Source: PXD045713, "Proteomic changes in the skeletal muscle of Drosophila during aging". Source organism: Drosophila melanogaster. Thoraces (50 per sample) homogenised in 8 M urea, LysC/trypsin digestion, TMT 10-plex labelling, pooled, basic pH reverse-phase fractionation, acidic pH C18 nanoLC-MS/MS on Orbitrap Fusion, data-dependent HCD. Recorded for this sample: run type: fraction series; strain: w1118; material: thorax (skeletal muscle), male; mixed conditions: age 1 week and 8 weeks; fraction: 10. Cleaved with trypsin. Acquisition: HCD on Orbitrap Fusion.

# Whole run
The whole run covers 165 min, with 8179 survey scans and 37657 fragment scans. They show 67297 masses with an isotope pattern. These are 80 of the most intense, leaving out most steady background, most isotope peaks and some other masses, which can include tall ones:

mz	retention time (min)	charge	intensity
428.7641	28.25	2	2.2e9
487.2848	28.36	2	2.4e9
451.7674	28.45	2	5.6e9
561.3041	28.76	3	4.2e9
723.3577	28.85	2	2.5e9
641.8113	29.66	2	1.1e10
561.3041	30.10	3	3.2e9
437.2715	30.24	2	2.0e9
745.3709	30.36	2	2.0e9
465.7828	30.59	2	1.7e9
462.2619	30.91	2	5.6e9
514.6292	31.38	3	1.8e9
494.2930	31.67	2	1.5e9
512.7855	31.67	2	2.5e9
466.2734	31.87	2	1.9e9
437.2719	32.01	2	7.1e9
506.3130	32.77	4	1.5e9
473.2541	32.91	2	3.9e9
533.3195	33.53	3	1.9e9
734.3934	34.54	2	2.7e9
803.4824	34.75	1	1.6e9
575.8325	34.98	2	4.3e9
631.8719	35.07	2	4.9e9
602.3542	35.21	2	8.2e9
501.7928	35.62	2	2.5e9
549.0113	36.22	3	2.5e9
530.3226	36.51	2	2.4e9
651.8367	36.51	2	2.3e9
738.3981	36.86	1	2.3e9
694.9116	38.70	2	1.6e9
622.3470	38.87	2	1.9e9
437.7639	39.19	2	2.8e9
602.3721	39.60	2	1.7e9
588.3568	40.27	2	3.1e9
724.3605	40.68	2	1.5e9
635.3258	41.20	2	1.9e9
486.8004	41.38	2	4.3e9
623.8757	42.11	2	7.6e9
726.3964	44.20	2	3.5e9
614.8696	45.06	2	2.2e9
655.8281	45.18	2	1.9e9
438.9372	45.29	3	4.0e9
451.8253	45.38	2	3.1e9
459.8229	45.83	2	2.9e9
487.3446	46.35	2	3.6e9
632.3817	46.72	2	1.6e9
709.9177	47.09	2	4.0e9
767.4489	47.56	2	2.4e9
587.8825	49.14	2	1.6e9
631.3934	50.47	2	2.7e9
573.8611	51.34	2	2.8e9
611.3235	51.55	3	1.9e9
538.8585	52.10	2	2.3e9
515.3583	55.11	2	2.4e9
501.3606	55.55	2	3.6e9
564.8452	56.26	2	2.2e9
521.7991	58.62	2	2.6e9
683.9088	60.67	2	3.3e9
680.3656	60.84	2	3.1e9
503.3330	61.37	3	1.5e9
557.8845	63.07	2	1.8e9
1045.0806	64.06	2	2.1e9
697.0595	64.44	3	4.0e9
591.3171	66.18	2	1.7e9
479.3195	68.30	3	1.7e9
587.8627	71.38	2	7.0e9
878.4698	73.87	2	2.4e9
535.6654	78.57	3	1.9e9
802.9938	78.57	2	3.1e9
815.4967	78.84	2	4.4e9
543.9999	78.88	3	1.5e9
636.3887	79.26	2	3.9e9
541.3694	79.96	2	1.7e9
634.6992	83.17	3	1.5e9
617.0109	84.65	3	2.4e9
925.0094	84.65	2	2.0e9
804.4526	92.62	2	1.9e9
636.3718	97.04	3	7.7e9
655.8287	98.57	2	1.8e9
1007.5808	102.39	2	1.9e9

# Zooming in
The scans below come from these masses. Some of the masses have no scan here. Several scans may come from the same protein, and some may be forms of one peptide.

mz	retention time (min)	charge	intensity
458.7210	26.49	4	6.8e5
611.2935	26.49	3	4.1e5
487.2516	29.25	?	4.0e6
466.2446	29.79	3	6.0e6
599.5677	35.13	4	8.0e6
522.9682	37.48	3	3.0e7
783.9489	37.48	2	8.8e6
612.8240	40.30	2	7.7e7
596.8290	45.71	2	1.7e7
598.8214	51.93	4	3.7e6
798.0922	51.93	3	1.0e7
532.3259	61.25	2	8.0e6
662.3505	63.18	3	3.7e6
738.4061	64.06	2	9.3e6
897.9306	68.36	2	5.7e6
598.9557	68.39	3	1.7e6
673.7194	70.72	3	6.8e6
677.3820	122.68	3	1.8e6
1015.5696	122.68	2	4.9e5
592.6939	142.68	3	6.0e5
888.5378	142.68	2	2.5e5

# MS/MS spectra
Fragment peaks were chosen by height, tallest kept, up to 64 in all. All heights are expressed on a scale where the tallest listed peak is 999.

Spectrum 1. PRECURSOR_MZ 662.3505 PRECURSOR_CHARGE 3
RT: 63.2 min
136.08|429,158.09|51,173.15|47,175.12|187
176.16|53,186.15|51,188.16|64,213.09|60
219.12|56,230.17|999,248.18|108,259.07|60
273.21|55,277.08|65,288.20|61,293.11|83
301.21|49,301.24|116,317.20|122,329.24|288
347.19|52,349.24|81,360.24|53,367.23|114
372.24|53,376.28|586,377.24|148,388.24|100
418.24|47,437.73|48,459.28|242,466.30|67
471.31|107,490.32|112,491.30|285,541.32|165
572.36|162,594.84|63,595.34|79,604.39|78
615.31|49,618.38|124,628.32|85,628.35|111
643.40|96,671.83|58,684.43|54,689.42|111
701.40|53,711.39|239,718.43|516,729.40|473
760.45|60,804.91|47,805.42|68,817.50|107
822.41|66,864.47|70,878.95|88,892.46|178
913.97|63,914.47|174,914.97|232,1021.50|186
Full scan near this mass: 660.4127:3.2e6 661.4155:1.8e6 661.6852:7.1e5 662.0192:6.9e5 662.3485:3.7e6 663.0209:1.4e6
Ion assignments:
mz,ion
376.28,y1 +K[TMT6plex]
491.30,y2 +D
604.39,y3 +L
718.43,y5 +GG
817.50,y6 +V
329.24,b1 +[TMT6plex]-V
541.32,b3 +PD
628.35,b4 +S
729.40,b5 +T
892.46,b6 +Y
1021.50,b7 +E
643.40,y4-H2O
701.40,y5-NH3
711.39,b5-H2O
301.24,a1
864.47,a6
213.09,int(PD)
259.07,int(EM[Oxidation]-H2O)
277.08,int(EM[Oxidation])
293.11,int(YE)
136.08,imm Y
230.17,intact tag
Likeliest peptide: [TMT6plex]-VPDSTYEM[Oxidation]VGGLDK[TMT6plex]
Confidence: secure
Source protein: 26S proteasome regulatory subunit 8 (Rpt6, O18413)

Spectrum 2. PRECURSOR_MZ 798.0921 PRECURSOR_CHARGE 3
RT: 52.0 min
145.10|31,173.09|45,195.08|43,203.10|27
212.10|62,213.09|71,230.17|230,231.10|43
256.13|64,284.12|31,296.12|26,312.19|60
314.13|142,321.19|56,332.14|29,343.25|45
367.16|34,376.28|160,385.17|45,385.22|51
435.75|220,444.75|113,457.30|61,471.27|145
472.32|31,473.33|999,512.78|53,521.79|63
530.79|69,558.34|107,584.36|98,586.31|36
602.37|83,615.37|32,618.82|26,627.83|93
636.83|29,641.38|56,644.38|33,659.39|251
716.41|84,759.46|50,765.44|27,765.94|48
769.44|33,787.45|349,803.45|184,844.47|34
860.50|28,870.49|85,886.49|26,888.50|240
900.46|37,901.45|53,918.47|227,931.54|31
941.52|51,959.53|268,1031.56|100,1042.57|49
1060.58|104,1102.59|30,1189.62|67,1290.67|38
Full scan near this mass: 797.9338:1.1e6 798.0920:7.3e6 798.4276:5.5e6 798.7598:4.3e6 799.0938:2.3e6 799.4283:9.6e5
Ion assignments:
mz,ion
376.28,y1 +K[TMT6plex]
473.33,y2 +P
602.37,y3 +E
716.41,y4 +N
803.45,y5 +S
918.47,y6 +D
1031.56,y7 +I
1102.59,y8 +A
343.25,b1 +[TMT6plex]-L
457.30,b2 +N
558.34,b3 +T
659.39,b4 +T
787.45,b5 +Q
888.50,b6 +T
959.53,b7 +A
1060.58,b8 +T
1189.62,b9 +E
1290.67,b10 +T
584.36,y3-H2O
900.46,y6-H2O
901.45,y6-NH3
641.38,b4-H2O
769.44,b5-H2O
870.49,b6-H2O
941.52,b7-H2O
1042.57,b8-H2O
759.46,a5
860.50,a6
931.54,a7
145.10,int(TA-CO)
173.09,int(TA)
203.10,int(TT)
213.09,int(TE-H2O)
231.10,int(TE)
314.13,int(TET-H2O)
332.14,int(TET)
230.17,intact tag
Likeliest peptide: [TMT6plex]-LNTTQTATETAIDSNEPK[TMT6plex]
Confidence: secure
Source protein: Widerborst, isoform H (wdb, A0A6F7R657)

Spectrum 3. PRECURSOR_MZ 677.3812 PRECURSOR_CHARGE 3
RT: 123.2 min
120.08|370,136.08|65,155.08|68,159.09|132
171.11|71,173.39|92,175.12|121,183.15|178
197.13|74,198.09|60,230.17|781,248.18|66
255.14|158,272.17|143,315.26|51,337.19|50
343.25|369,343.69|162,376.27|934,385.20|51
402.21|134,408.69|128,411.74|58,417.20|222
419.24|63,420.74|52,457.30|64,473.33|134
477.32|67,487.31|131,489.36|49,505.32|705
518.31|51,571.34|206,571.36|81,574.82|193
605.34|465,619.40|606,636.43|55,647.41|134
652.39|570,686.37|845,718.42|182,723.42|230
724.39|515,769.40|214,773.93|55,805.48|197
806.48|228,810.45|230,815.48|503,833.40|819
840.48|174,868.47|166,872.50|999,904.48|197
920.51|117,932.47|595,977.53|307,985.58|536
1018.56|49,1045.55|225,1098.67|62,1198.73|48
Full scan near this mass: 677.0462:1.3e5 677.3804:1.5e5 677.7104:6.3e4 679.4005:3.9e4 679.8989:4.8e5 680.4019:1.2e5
Ion assignments:
mz,ion
175.12,y1 +R
272.17,y2 +P
419.24,y3 +F
518.31,y4 +V
605.34,y5 +S
718.42,y6 +I
815.48,y7 +P
872.50,y8 +G
985.58,y9 +I
1098.67,y10 +L
343.25,b1 +[TMT6plex]-L
457.30,b2 +N
571.34,b3 +N
686.37,b4 +D
833.40,b5 +M[Oxidation]
932.47,b6 +V
1045.55,b7 +L
255.14,y2-NH3
402.21,y3-NH3
769.40,b5-CH4SO
868.47,b6-CH4SO
315.26,a1
904.48,a6
155.08,int(GP)
171.11,int(IG)
120.08,imm F
230.17,intact tag
Likeliest peptide: [TMT6plex]-LNNDM[Oxidation]VLIGPISVFPR
Confidence: secure
Source protein: NADH dehydrogenase [ubiquinone] 1 alpha subcomplex assembly factor 3 (NdufAF3, Q9W1H9)

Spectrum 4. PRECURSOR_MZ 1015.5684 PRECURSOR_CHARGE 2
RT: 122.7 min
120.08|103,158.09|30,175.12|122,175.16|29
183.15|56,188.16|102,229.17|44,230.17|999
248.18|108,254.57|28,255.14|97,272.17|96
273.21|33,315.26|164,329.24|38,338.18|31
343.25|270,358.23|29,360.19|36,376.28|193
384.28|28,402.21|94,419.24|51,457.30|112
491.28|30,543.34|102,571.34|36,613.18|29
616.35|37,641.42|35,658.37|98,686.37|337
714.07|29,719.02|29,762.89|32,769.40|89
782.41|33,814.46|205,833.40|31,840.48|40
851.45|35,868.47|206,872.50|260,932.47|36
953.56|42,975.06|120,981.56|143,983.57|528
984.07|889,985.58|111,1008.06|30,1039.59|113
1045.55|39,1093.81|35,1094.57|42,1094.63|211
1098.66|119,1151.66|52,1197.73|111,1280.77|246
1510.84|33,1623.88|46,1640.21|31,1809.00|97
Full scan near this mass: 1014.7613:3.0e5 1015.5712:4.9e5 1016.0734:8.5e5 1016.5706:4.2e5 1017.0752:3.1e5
Same neutral mass as scan 3, in a different charge state and at about the same time. Shared peaks include scan 3's b6, b7, y1, y2, y3, y8, y9 and y10.
Ion assignments:
mz,ion
175.12,y1 +R
272.17,y2 +P
419.24,y3 +F
872.50,y8
985.58,y9 +I
1098.66,y10 +L
1197.73,y11 +V
343.25,b1 +[TMT6plex]-L
457.30,b2 +N
571.34,b3 +N
686.37,b4 +D
833.40,b5 +M[Oxidation]
932.47,b6 +V
1045.55,b7 +L
158.09,y1-NH3
255.14,y2-NH3
402.21,y3-NH3
1280.77,y12-CH4SO
1623.88,y15-CH4SO
769.40,b5-CH4SO
868.47,b6-CH4SO
981.56,b7-CH4SO
1094.63,b8-CH4SO
1151.66,b9-CH4SO
315.26,a1
543.34,a3
658.37,a4
983.57,p-CH4SO++
120.08,imm F
230.17,intact tag
984.07,p-CH4SO++ iso1
Likeliest peptide: [TMT6plex]-LNNDM[Oxidation]VLIGPISVFPR
Confidence: secure
Source protein: NADH dehydrogenase [ubiquinone] 1 alpha subcomplex assembly factor 3 (NdufAF3, Q9W1H9)

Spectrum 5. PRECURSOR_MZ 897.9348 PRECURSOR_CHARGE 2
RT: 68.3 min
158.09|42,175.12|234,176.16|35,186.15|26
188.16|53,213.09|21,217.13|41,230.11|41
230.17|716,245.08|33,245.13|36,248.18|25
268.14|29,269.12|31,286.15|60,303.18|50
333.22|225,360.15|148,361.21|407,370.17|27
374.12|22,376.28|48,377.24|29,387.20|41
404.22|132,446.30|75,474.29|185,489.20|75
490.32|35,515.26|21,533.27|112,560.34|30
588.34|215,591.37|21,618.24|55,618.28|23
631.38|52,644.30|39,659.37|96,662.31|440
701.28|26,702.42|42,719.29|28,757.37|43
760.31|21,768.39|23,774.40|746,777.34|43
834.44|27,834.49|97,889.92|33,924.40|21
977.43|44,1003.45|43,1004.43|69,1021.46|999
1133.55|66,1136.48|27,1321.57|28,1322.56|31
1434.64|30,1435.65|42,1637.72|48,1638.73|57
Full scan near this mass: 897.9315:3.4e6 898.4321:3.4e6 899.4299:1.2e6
Ion assignments:
mz,ion
175.12,y1 +R
303.18,y2 +Q
404.22,y3 +T
533.27,y4 +E
662.31,y5 +E
777.34,y6 +D
924.40,y7 +F
1021.46,y8 +P
1136.48,y9 +D
1321.57,y11 +NA
1434.64,y12 +L
361.21,b1 +[TMT6plex]-M
474.29,b2 +L
588.34,b3 +N
659.37,b4 +A
774.40,b5 +D
1133.55,b8 +PFD
158.09,y1-NH3
286.15,y2-NH3
387.20,y3-NH3
515.26,y4-H2O
644.30,y5-H2O
760.31,y6-NH3
1003.45,y8-H2O
1004.43,y8-NH3
757.37,b5-NH3
333.22,a1
446.30,a2
560.34,a3
631.38,a4
213.09,int(DP)
217.13,int(PF-CO)
230.11,int(TQ)
245.08,int(DE)
245.13,int(PF)
360.15,int(DPF)
374.12,int(DEE)
489.20,int(PFDE)
618.24,int(PFDEE)
719.29,int(PFDEET)
230.17,intact tag
1322.56,y11 iso1
1435.65,y12 iso1
Likeliest peptide: [TMT6plex]-MLNADPFDEETQR
Confidence: probable
Source protein: AT13091p (rngo, Q9VXF9)

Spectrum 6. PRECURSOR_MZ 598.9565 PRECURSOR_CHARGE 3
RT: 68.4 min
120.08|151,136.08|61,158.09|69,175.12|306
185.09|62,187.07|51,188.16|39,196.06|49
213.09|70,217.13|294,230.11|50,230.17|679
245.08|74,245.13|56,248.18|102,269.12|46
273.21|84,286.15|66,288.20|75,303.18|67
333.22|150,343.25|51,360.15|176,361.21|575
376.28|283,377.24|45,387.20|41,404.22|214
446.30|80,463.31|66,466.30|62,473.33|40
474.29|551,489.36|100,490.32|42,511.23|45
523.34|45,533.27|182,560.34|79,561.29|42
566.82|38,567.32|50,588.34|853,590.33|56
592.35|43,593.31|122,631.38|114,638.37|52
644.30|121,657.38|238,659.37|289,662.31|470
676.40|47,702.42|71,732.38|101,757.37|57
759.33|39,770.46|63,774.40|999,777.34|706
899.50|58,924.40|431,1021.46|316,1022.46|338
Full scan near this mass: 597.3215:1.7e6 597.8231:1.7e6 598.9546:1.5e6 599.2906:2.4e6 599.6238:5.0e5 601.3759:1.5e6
Same neutral mass as scan 5, at another charge and at about the same time. Recurring here: scan 5's y1, y2, y3, y4, y5, y6, y7 and y8.
Ion assignments:
mz,ion
175.12,y1 +R
303.18,y2 +Q
404.22,y3 +T
533.27,y4 +E
662.31,y5 +E
777.34,y6 +D
924.40,y7 +F
1021.46,y8 +P
511.23,y8++
361.21,b1 +[TMT6plex]-M
474.29,b2 +L
588.34,b3 +N
659.37,b4 +A
774.40,b5 +D
158.09,y1-NH3
286.15,y2-NH3
387.20,y3-NH3
644.30,y5-H2O
759.33,y6-H2O
757.37,b5-NH3
333.22,a1
446.30,a2
560.34,a3
631.38,a4
185.09,int(DP-CO)
187.07,int(AD)
213.09,int(DP)
217.13,int(PF-CO)
230.11,int(TQ)
245.08,int(DE)
245.13,int(PF)
360.15,int(DPF)
120.08,imm F
230.17,intact tag
1022.46,y8 iso1
Likeliest peptide: [TMT6plex]-MLNADPFDEETQR
Confidence: secure
Source protein: AT13091p (rngo, Q9VXF9)

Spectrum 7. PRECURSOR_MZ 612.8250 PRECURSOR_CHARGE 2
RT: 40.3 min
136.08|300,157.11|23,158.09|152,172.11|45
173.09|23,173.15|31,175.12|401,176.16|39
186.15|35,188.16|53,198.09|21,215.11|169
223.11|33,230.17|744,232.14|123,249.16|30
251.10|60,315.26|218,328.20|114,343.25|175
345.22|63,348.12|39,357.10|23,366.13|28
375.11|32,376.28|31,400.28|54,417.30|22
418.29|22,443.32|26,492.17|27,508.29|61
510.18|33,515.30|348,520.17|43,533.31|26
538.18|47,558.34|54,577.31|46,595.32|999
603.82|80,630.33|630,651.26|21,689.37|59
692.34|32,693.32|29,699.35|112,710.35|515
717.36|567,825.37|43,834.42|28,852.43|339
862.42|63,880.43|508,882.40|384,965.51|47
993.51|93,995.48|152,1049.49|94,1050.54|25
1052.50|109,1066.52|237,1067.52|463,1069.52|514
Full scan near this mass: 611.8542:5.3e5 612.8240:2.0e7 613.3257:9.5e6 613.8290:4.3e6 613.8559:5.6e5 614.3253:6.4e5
Ion assignments:
mz,ion
175.12,y1 +R
232.14,y2 +G
345.22,y3 +I
508.29,y4 +Y
595.32,y5 +S
710.35,y6 +D
825.37,y7 +D
882.40,y8 +G
343.25,b1 +[TMT6plex]-I
400.28,b2 +G
515.30,b3 +D
630.33,b4 +D
717.36,b5 +S
880.43,b6 +Y
993.51,b7 +I
1050.54,b8 +G
157.11,y1-H2O
158.09,y1-NH3
215.11,y2-NH3
328.20,y3-NH3
577.31,y5-H2O
692.34,y6-H2O
693.32,y6-NH3
699.35,b5-H2O
862.42,b6-H2O
315.26,a1
689.37,a5
852.43,a6
965.51,a7
603.82,p-H2O++
223.11,int(SY-CO)
251.10,int(SY)
348.12,int(DSY-H2O)
366.13,int(DSY)
375.11,int(GDDS)
136.08,imm Y
230.17,intact tag
Likeliest peptide: [TMT6plex]-IGDDSYIGR
Confidence: secure
Source protein: Protein unzipped (uzip, P10379)

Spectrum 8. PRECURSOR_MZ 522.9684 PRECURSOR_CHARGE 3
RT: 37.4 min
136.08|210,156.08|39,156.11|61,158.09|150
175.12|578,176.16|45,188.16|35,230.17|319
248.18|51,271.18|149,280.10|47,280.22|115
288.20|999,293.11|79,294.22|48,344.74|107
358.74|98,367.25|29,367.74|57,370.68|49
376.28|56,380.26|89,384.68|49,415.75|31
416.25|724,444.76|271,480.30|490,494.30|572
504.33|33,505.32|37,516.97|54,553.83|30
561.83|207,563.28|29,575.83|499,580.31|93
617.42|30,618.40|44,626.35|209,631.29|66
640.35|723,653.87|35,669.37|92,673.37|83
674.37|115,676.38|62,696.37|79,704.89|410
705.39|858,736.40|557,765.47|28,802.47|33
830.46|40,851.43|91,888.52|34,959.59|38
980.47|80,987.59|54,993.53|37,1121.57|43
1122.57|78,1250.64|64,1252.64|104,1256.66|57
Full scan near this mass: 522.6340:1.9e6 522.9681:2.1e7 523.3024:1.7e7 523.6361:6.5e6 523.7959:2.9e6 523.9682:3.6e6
Ion assignments:
mz,ion
175.12,y1 +R
288.20,y2 +L
580.31,y4 +YE
736.40,y6 +GV
851.43,y7 +D
980.47,y8 +E
294.22,b1++ +[TMT6plex]-K[TMT6plex]
358.74,b2++ +E
416.25,b3++ +D
888.52,b4 +G
444.76,b4++
987.59,b5 +V
494.30,b5++
575.83,b6++ +Y
640.35,b7++ +E
158.09,y1-NH3
271.18,y2-NH3
563.28,y4-NH3
959.59,a5
516.97,p-H2O+++
293.11,int(YE)
136.08,imm Y
230.17,intact tag
Likeliest peptide: [TMT6plex]-K[TMT6plex]EDGVYELR
Confidence: secure
Source protein: Complex III assembly factor LYRM7 (A2VES4)

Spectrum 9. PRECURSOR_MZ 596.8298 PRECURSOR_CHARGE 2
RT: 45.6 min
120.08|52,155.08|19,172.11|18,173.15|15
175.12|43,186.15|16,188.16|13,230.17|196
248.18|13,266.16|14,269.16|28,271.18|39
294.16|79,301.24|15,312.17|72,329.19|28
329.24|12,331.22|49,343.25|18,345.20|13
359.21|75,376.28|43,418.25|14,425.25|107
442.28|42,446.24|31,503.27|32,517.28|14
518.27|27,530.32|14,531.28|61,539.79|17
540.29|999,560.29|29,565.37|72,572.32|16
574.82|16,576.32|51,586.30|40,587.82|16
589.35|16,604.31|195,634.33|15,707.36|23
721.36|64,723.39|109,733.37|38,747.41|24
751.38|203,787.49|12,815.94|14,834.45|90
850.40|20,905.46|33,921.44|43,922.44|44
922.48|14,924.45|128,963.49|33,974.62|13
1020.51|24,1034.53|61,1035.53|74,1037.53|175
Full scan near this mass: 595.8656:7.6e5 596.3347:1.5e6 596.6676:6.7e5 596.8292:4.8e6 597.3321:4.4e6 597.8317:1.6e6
Ion assignments:
mz,ion
442.28,y4
589.35,y5 +F
747.41,y7 +GT
834.45,y8 +S
359.21,b1 +[TMT6plex]-E
446.24,b2 +S
503.27,b3 +G
604.31,b4 +T
751.38,b5 +F
905.46,b7 +PG
531.28,b8++ +R
271.18,y2-NH3
425.25,y4-NH3
572.32,y5-NH3
586.30,b4-H2O
733.37,b5-H2O
331.22,a1
418.25,a2
576.32,a4
723.39,a5
587.82,p-H2O++
120.08,imm F
230.17,intact tag
Likeliest peptide: [TMT6plex]-ESGTFPGRI
Confidence: secure
Source protein: Cytochrome c oxidase subunit 6B1 (CG14235-RA, C1C592)

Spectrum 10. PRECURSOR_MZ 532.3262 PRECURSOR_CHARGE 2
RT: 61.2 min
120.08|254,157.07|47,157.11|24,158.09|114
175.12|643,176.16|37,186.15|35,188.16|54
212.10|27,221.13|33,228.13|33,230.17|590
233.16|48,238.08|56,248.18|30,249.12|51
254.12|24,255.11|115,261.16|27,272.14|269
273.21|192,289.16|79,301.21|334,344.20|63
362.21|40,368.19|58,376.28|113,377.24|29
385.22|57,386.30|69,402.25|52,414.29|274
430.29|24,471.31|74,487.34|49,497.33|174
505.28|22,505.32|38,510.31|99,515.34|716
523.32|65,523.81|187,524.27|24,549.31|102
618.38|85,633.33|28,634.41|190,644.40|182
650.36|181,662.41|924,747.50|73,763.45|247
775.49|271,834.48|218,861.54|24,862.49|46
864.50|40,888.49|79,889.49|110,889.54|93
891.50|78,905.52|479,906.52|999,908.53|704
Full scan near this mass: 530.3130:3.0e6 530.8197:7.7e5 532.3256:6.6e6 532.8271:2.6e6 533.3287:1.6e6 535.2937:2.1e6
Ion assignments:
mz,ion
175.12,y1 +R
289.16,y2 +N
402.25,y3 +I
549.31,y4 +F
650.36,y5 +T
763.45,y6 +L
301.21,b1 +[TMT6plex]-A
414.29,b2 +L
515.34,b3 +T
662.41,b4 +F
775.49,b5 +I
889.54,b6 +N
157.11,y1-H2O
158.09,y1-NH3
272.14,y2-NH3
385.22,y3-NH3
633.33,y5-NH3
497.33,b3-H2O
644.40,b4-H2O
273.21,a1
386.30,a2
487.34,a3
634.41,a4
747.50,a5
861.54,a6
523.32,p-H2O++
523.81,p-NH3++
221.13,int(TF-CO)
228.13,int(IN)
233.16,int(FI-CO)
249.12,int(TF)
261.16,int(FI)
344.20,int(LTF-H2O)
362.21,int(LTF)
120.08,imm F
230.17,intact tag
Likeliest peptide: [TMT6plex]-ALTFINR
Confidence: secure
Source protein: Axotactin (axo, M9PE65)

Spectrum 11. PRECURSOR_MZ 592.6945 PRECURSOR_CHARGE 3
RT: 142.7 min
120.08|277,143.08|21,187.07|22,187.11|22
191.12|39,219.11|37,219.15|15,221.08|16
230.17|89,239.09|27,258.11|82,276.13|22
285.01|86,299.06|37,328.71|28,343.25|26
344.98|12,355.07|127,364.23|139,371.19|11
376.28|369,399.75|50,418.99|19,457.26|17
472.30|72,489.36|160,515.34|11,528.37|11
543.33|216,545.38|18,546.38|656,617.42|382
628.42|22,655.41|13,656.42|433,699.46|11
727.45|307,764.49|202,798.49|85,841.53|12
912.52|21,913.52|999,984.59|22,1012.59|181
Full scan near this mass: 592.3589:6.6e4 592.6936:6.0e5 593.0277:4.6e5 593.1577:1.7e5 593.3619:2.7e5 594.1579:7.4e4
Ion assignments:
mz,ion
376.28,y1 +K[TMT6plex]
489.36,y2 +L
546.38,y3 +G
617.42,y4 +A
764.49,y5 +F
343.25,b1 +[TMT6plex]-L
472.30,b2 +E
543.33,b3 +A
656.42,b4 +L
727.45,b5 +A
798.49,b6 +A
913.52,b7 +D
1012.59,b8 +V
528.37,y3-H2O
515.34,a3
628.42,a4
699.46,a5
984.59,a8
143.08,int(AA)
187.07,int(AD)
191.12,int(FA-CO)
219.11,int(FA)
258.11,int(AAD)
276.13,int(FAG)
371.19,int(LAAD)
120.08,imm F
230.17,intact tag
Likeliest peptide: [TMT6plex]-LEALAADVFAGLK[TMT6plex]
Confidence: secure
Source protein: Common Dpr-interacting protein (cDIP, Q9VDD5)

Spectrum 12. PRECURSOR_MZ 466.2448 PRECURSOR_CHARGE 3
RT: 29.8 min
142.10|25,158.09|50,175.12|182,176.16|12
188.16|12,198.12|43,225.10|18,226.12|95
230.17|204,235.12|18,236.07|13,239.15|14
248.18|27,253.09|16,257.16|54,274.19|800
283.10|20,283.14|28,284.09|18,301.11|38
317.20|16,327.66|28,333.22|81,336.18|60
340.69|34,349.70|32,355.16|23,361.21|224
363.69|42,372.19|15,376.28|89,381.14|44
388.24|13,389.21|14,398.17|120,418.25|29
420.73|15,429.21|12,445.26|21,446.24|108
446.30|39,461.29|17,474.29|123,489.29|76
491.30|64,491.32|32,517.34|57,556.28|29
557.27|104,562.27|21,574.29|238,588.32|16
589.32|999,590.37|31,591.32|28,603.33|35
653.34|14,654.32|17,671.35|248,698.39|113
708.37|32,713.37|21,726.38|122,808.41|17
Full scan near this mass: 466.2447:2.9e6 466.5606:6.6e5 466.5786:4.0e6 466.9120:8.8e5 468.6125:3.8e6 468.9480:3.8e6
Ion assignments:
mz,ion
175.12,y1 +R
274.19,y2 +V
389.21,y3 +D
446.24,y4 +G
574.29,y5 +Q
671.35,y6 +P
336.18,y6++
808.41,y7 +H
361.21,b1 +[TMT6plex]-M
474.29,b2 +I
589.32,b3 +D
726.38,b4 +H
363.69,b4++
562.27,b8++
158.09,y1-NH3
257.16,y2-NH3
372.19,y3-NH3
429.21,y4-NH3
556.28,y5-H2O
557.27,y5-NH3
653.34,y6-H2O
654.32,y6-NH3
327.66,y6-NH3++
708.37,b4-H2O
333.22,a1
446.30,a2
698.39,a4
198.12,int(PQ-CO)
225.10,int(DH-CO)
226.12,int(PQ)
235.12,int(HP)
253.09,int(DH)
283.14,int(PQG)
301.11,int(QGD)
398.17,int(PQGD)
230.17,intact tag
Likeliest peptide: [TMT6plex]-MIDHPQGDVR
Confidence: secure
Source protein: FI03275p (CG32164-RA, B5RIL6)

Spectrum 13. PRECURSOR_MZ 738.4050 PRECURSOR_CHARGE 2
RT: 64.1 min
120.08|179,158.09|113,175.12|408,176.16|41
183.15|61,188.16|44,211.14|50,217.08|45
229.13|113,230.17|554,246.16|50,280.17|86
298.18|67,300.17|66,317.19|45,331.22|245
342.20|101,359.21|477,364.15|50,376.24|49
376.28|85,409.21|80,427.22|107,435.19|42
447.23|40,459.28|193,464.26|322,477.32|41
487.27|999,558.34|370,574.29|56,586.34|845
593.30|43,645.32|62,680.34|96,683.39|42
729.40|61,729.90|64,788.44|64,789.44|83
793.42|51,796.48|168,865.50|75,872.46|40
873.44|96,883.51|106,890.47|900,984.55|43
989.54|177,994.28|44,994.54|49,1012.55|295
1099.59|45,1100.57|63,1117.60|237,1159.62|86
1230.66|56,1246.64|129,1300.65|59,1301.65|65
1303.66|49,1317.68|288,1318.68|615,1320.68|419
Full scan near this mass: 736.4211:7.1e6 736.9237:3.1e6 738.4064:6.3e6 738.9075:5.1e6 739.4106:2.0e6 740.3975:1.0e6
Ion assignments:
mz,ion
175.12,y1 +R
246.16,y2 +A
317.19,y3 +A
464.26,y4 +F
593.30,y5 +E
680.34,y6 +S
793.42,y7 +L
890.47,y8 +P
989.54,y9 +V
1117.60,y10 +Q
359.21,b1 +[TMT6plex]-E
487.27,b2 +Q
586.34,b3 +V
683.39,b4 +P
796.48,b5 +L
883.51,b6 +S
1012.55,b7 +E
1159.62,b8 +F
1230.66,b9 +A
158.09,y1-NH3
229.13,y2-NH3
300.17,y3-NH3
447.23,y4-NH3
872.46,y8-H2O
873.44,y8-NH3
1099.59,y10-H2O
1100.57,y10-NH3
865.50,b6-H2O
994.54,b7-H2O
331.22,a1
459.28,a2
558.34,a3
984.55,a7
729.40,p-H2O++
729.90,p-NH3++
183.15,int(PL-CO)
211.14,int(PL)
217.08,int(SE)
280.17,int(PLS-H2O)
298.18,int(PLS)
364.15,int(SEF)
427.22,int(PLSE)
435.19,int(SEFA)
574.29,int(PLSEF)
645.32,int(PLSEFA)
120.08,imm F
230.17,intact tag
Likeliest peptide: [TMT6plex]-EQVPLSEFAAR
Confidence: secure
Source protein: Axotactin (axo, M9PE65)

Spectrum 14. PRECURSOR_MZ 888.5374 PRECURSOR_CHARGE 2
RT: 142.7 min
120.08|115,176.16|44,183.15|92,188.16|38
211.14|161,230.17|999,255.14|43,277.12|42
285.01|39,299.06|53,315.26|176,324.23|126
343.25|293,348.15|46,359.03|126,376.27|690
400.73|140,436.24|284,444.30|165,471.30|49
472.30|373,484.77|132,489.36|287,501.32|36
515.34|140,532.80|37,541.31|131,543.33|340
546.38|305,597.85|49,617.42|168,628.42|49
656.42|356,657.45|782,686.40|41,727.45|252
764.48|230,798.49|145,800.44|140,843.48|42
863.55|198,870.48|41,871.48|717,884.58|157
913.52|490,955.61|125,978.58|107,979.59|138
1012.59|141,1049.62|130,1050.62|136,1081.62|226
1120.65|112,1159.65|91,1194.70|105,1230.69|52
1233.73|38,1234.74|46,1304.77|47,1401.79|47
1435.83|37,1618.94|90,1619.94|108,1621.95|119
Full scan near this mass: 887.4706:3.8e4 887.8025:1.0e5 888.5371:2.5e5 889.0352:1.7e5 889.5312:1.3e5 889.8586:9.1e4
The same neutral mass as scan 11, in a different charge state and at about the same time. The peaks in common include that scan's b6, b7, b8, y1, y2, y3, y4 and y5.
Ion assignments:
mz,ion
376.27,y1 +K[TMT6plex]
489.36,y2 +L
546.38,y3 +G
617.42,y4 +A
764.48,y5 +F
863.55,y6 +V
978.58,y7 +D
1049.62,y8 +A
1120.65,y9 +A
1233.73,y10 +L
1304.77,y11 +A
343.25,b1 +[TMT6plex]-L
472.30,b2 +E
543.33,b3 +A
656.42,b4 +L
727.45,b5 +A
798.49,b6 +A
913.52,b7 +D
1012.59,b8 +V
1159.65,b9 +F
1230.69,b10 +A
315.26,a1
444.30,a2
515.34,a3
628.42,a4
120.08,imm F
230.17,intact tag
1050.62,y8 iso1
1234.74,y10 iso1
Likeliest peptide: [TMT6plex]-LEALAADVFAGLK[TMT6plex]
Confidence: secure
Source protein: Common Dpr-interacting protein (cDIP, Q9VDD5)

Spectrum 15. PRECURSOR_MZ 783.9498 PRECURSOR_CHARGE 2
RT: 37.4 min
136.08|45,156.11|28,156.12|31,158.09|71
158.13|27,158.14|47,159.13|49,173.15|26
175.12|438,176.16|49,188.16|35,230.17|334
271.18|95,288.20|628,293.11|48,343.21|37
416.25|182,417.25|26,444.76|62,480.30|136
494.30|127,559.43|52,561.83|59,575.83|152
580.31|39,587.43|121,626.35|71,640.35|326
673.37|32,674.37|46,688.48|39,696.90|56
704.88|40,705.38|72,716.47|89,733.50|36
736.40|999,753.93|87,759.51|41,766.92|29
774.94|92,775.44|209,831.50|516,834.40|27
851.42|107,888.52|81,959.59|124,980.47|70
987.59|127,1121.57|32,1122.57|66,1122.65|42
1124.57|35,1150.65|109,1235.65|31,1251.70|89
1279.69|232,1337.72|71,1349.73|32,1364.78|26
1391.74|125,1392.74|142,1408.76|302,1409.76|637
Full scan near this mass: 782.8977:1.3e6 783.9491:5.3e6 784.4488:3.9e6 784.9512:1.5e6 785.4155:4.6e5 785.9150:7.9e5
Same neutral mass as scan 8, at another charge and at about the same time. Shared peaks include scan 8's b6++, b7++, y1, y2, y4, y6, y7 and y8.
Ion assignments:
mz,ion
175.12,y1 +R
288.20,y2 +L
417.25,y3 +E
580.31,y4 +Y
736.40,y6 +GV
851.42,y7 +D
980.47,y8 +E
587.43,b1 +[TMT6plex]-K[TMT6plex]
716.47,b2 +E
831.50,b3 +D
888.52,b4 +G
444.76,b4++
987.59,b5 +V
494.30,b5++
1150.65,b6 +Y
575.83,b6++
1279.69,b7 +E
640.35,b7++
696.90,b8++ +L
158.09,y1-NH3
271.18,y2-NH3
834.40,y7-NH3
559.43,a1
688.48,a2
959.59,a5
1122.65,a6
1251.70,a7
774.94,p-H2O++
775.44,p-NH3++
293.11,int(YE)
136.08,imm Y
230.17,intact tag
Likeliest peptide: [TMT6plex]-K[TMT6plex]EDGVYELR
Confidence: secure
Source protein: Complex III assembly factor LYRM7 (A2VES4)

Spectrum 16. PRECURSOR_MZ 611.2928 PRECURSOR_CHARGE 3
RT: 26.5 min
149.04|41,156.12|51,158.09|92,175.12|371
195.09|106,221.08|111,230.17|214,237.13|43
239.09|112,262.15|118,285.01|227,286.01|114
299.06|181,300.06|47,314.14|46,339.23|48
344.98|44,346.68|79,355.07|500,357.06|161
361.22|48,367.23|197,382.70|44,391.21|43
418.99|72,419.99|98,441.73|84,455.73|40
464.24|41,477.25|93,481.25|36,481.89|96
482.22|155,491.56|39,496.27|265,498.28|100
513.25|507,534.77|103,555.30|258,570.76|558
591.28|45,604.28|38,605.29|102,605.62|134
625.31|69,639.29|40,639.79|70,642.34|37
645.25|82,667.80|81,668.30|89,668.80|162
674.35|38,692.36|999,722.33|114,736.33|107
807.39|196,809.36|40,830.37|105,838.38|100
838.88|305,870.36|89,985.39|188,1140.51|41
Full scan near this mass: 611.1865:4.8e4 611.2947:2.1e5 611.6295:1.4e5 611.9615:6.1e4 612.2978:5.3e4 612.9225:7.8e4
Ion assignments:
mz,ion
175.12,y1 +R
262.15,y2 +S
361.22,y3 +V
498.28,y4 +H
555.30,y5 +G
692.36,y6 +H
346.68,y6++
807.39,y7 +D
604.28,y10++ +RED
668.80,y11++ +E
367.23,b1 +[TMT6plex]-H
496.27,b2 +E
625.31,b3 +E
391.21,b4++ +R
455.73,b5++ +E
513.25,b6++ +D
1140.51,b7 +D
570.76,b7++
639.29,b8++ +H
667.80,b9++ +G
736.33,b10++ +H
158.09,y1-NH3
481.25,y4-NH3
674.35,y6-H2O
382.70,b4-NH3++
339.23,a1
605.29,p-H2O+++
605.62,p-NH3+++
195.09,int(HG)
237.13,int(HV)
230.17,intact tag
668.30,b9++ iso1
Likeliest peptide: [TMT6plex]-HEEREDDHGHVSR
Confidence: secure
Source protein: Heat shock protein 67B3 (Hsp67Bc, P22979)

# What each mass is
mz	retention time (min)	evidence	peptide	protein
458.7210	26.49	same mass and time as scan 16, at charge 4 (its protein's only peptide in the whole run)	[TMT6plex]-HEEREDDHGHVSR	Hsp67Bc (rests on one peptide)
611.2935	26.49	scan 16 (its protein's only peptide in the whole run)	[TMT6plex]-HEEREDDHGHVSR	Hsp67Bc (rests on one peptide)
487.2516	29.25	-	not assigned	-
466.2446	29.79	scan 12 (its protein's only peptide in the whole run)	[TMT6plex]-MIDHPQGDVR	FI03275p (B5RIL6) (rests on one peptide)
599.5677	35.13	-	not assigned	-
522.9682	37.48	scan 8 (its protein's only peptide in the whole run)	[TMT6plex]-K[TMT6plex]EDGVYELR	Complex III assembly factor LYRM7 (A2VES4) (rests on one peptide)
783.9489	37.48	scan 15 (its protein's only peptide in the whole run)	[TMT6plex]-K[TMT6plex]EDGVYELR	Complex III assembly factor LYRM7 (A2VES4) (rests on one peptide)
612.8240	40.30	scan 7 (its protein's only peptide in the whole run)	[TMT6plex]-IGDDSYIGR	uzip (rests on one peptide)
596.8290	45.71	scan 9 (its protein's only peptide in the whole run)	[TMT6plex]-ESGTFPGRI	Cytochrome c oxidase subunit 6B1 (C1C592) (rests on one peptide)
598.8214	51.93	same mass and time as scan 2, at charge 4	[TMT6plex]-LNTTQTATETAIDSNEPK[TMT6plex]	wdb
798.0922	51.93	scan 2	[TMT6plex]-LNTTQTATETAIDSNEPK[TMT6plex]	wdb
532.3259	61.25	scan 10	[TMT6plex]-ALTFINR	axo
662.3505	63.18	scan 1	[TMT6plex]-VPDSTYEM[Oxidation]VGGLDK[TMT6plex]	Rpt6
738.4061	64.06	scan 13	[TMT6plex]-EQVPLSEFAAR	axo
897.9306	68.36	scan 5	[TMT6plex]-MLNADPFDEETQR	rngo
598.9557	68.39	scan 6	[TMT6plex]-MLNADPFDEETQR	rngo
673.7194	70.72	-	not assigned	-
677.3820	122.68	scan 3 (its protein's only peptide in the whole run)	[TMT6plex]-LNNDM[Oxidation]VLIGPISVFPR	NdufAF3 (rests on one peptide)
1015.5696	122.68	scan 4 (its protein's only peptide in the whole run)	[TMT6plex]-LNNDM[Oxidation]VLIGPISVFPR	NdufAF3 (rests on one peptide)
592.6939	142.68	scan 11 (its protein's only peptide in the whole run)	[TMT6plex]-LEALAADVFAGLK[TMT6plex]	cDIP (rests on one peptide)
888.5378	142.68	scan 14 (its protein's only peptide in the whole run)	[TMT6plex]-LEALAADVFAGLK[TMT6plex]	cDIP (rests on one peptide)

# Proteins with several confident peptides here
- Scans 10 and 13: 2 peptides of Axotactin (axo, M9PE65). These scans cover residues 1304-1310 and 1678-1688 of its 2179 residues.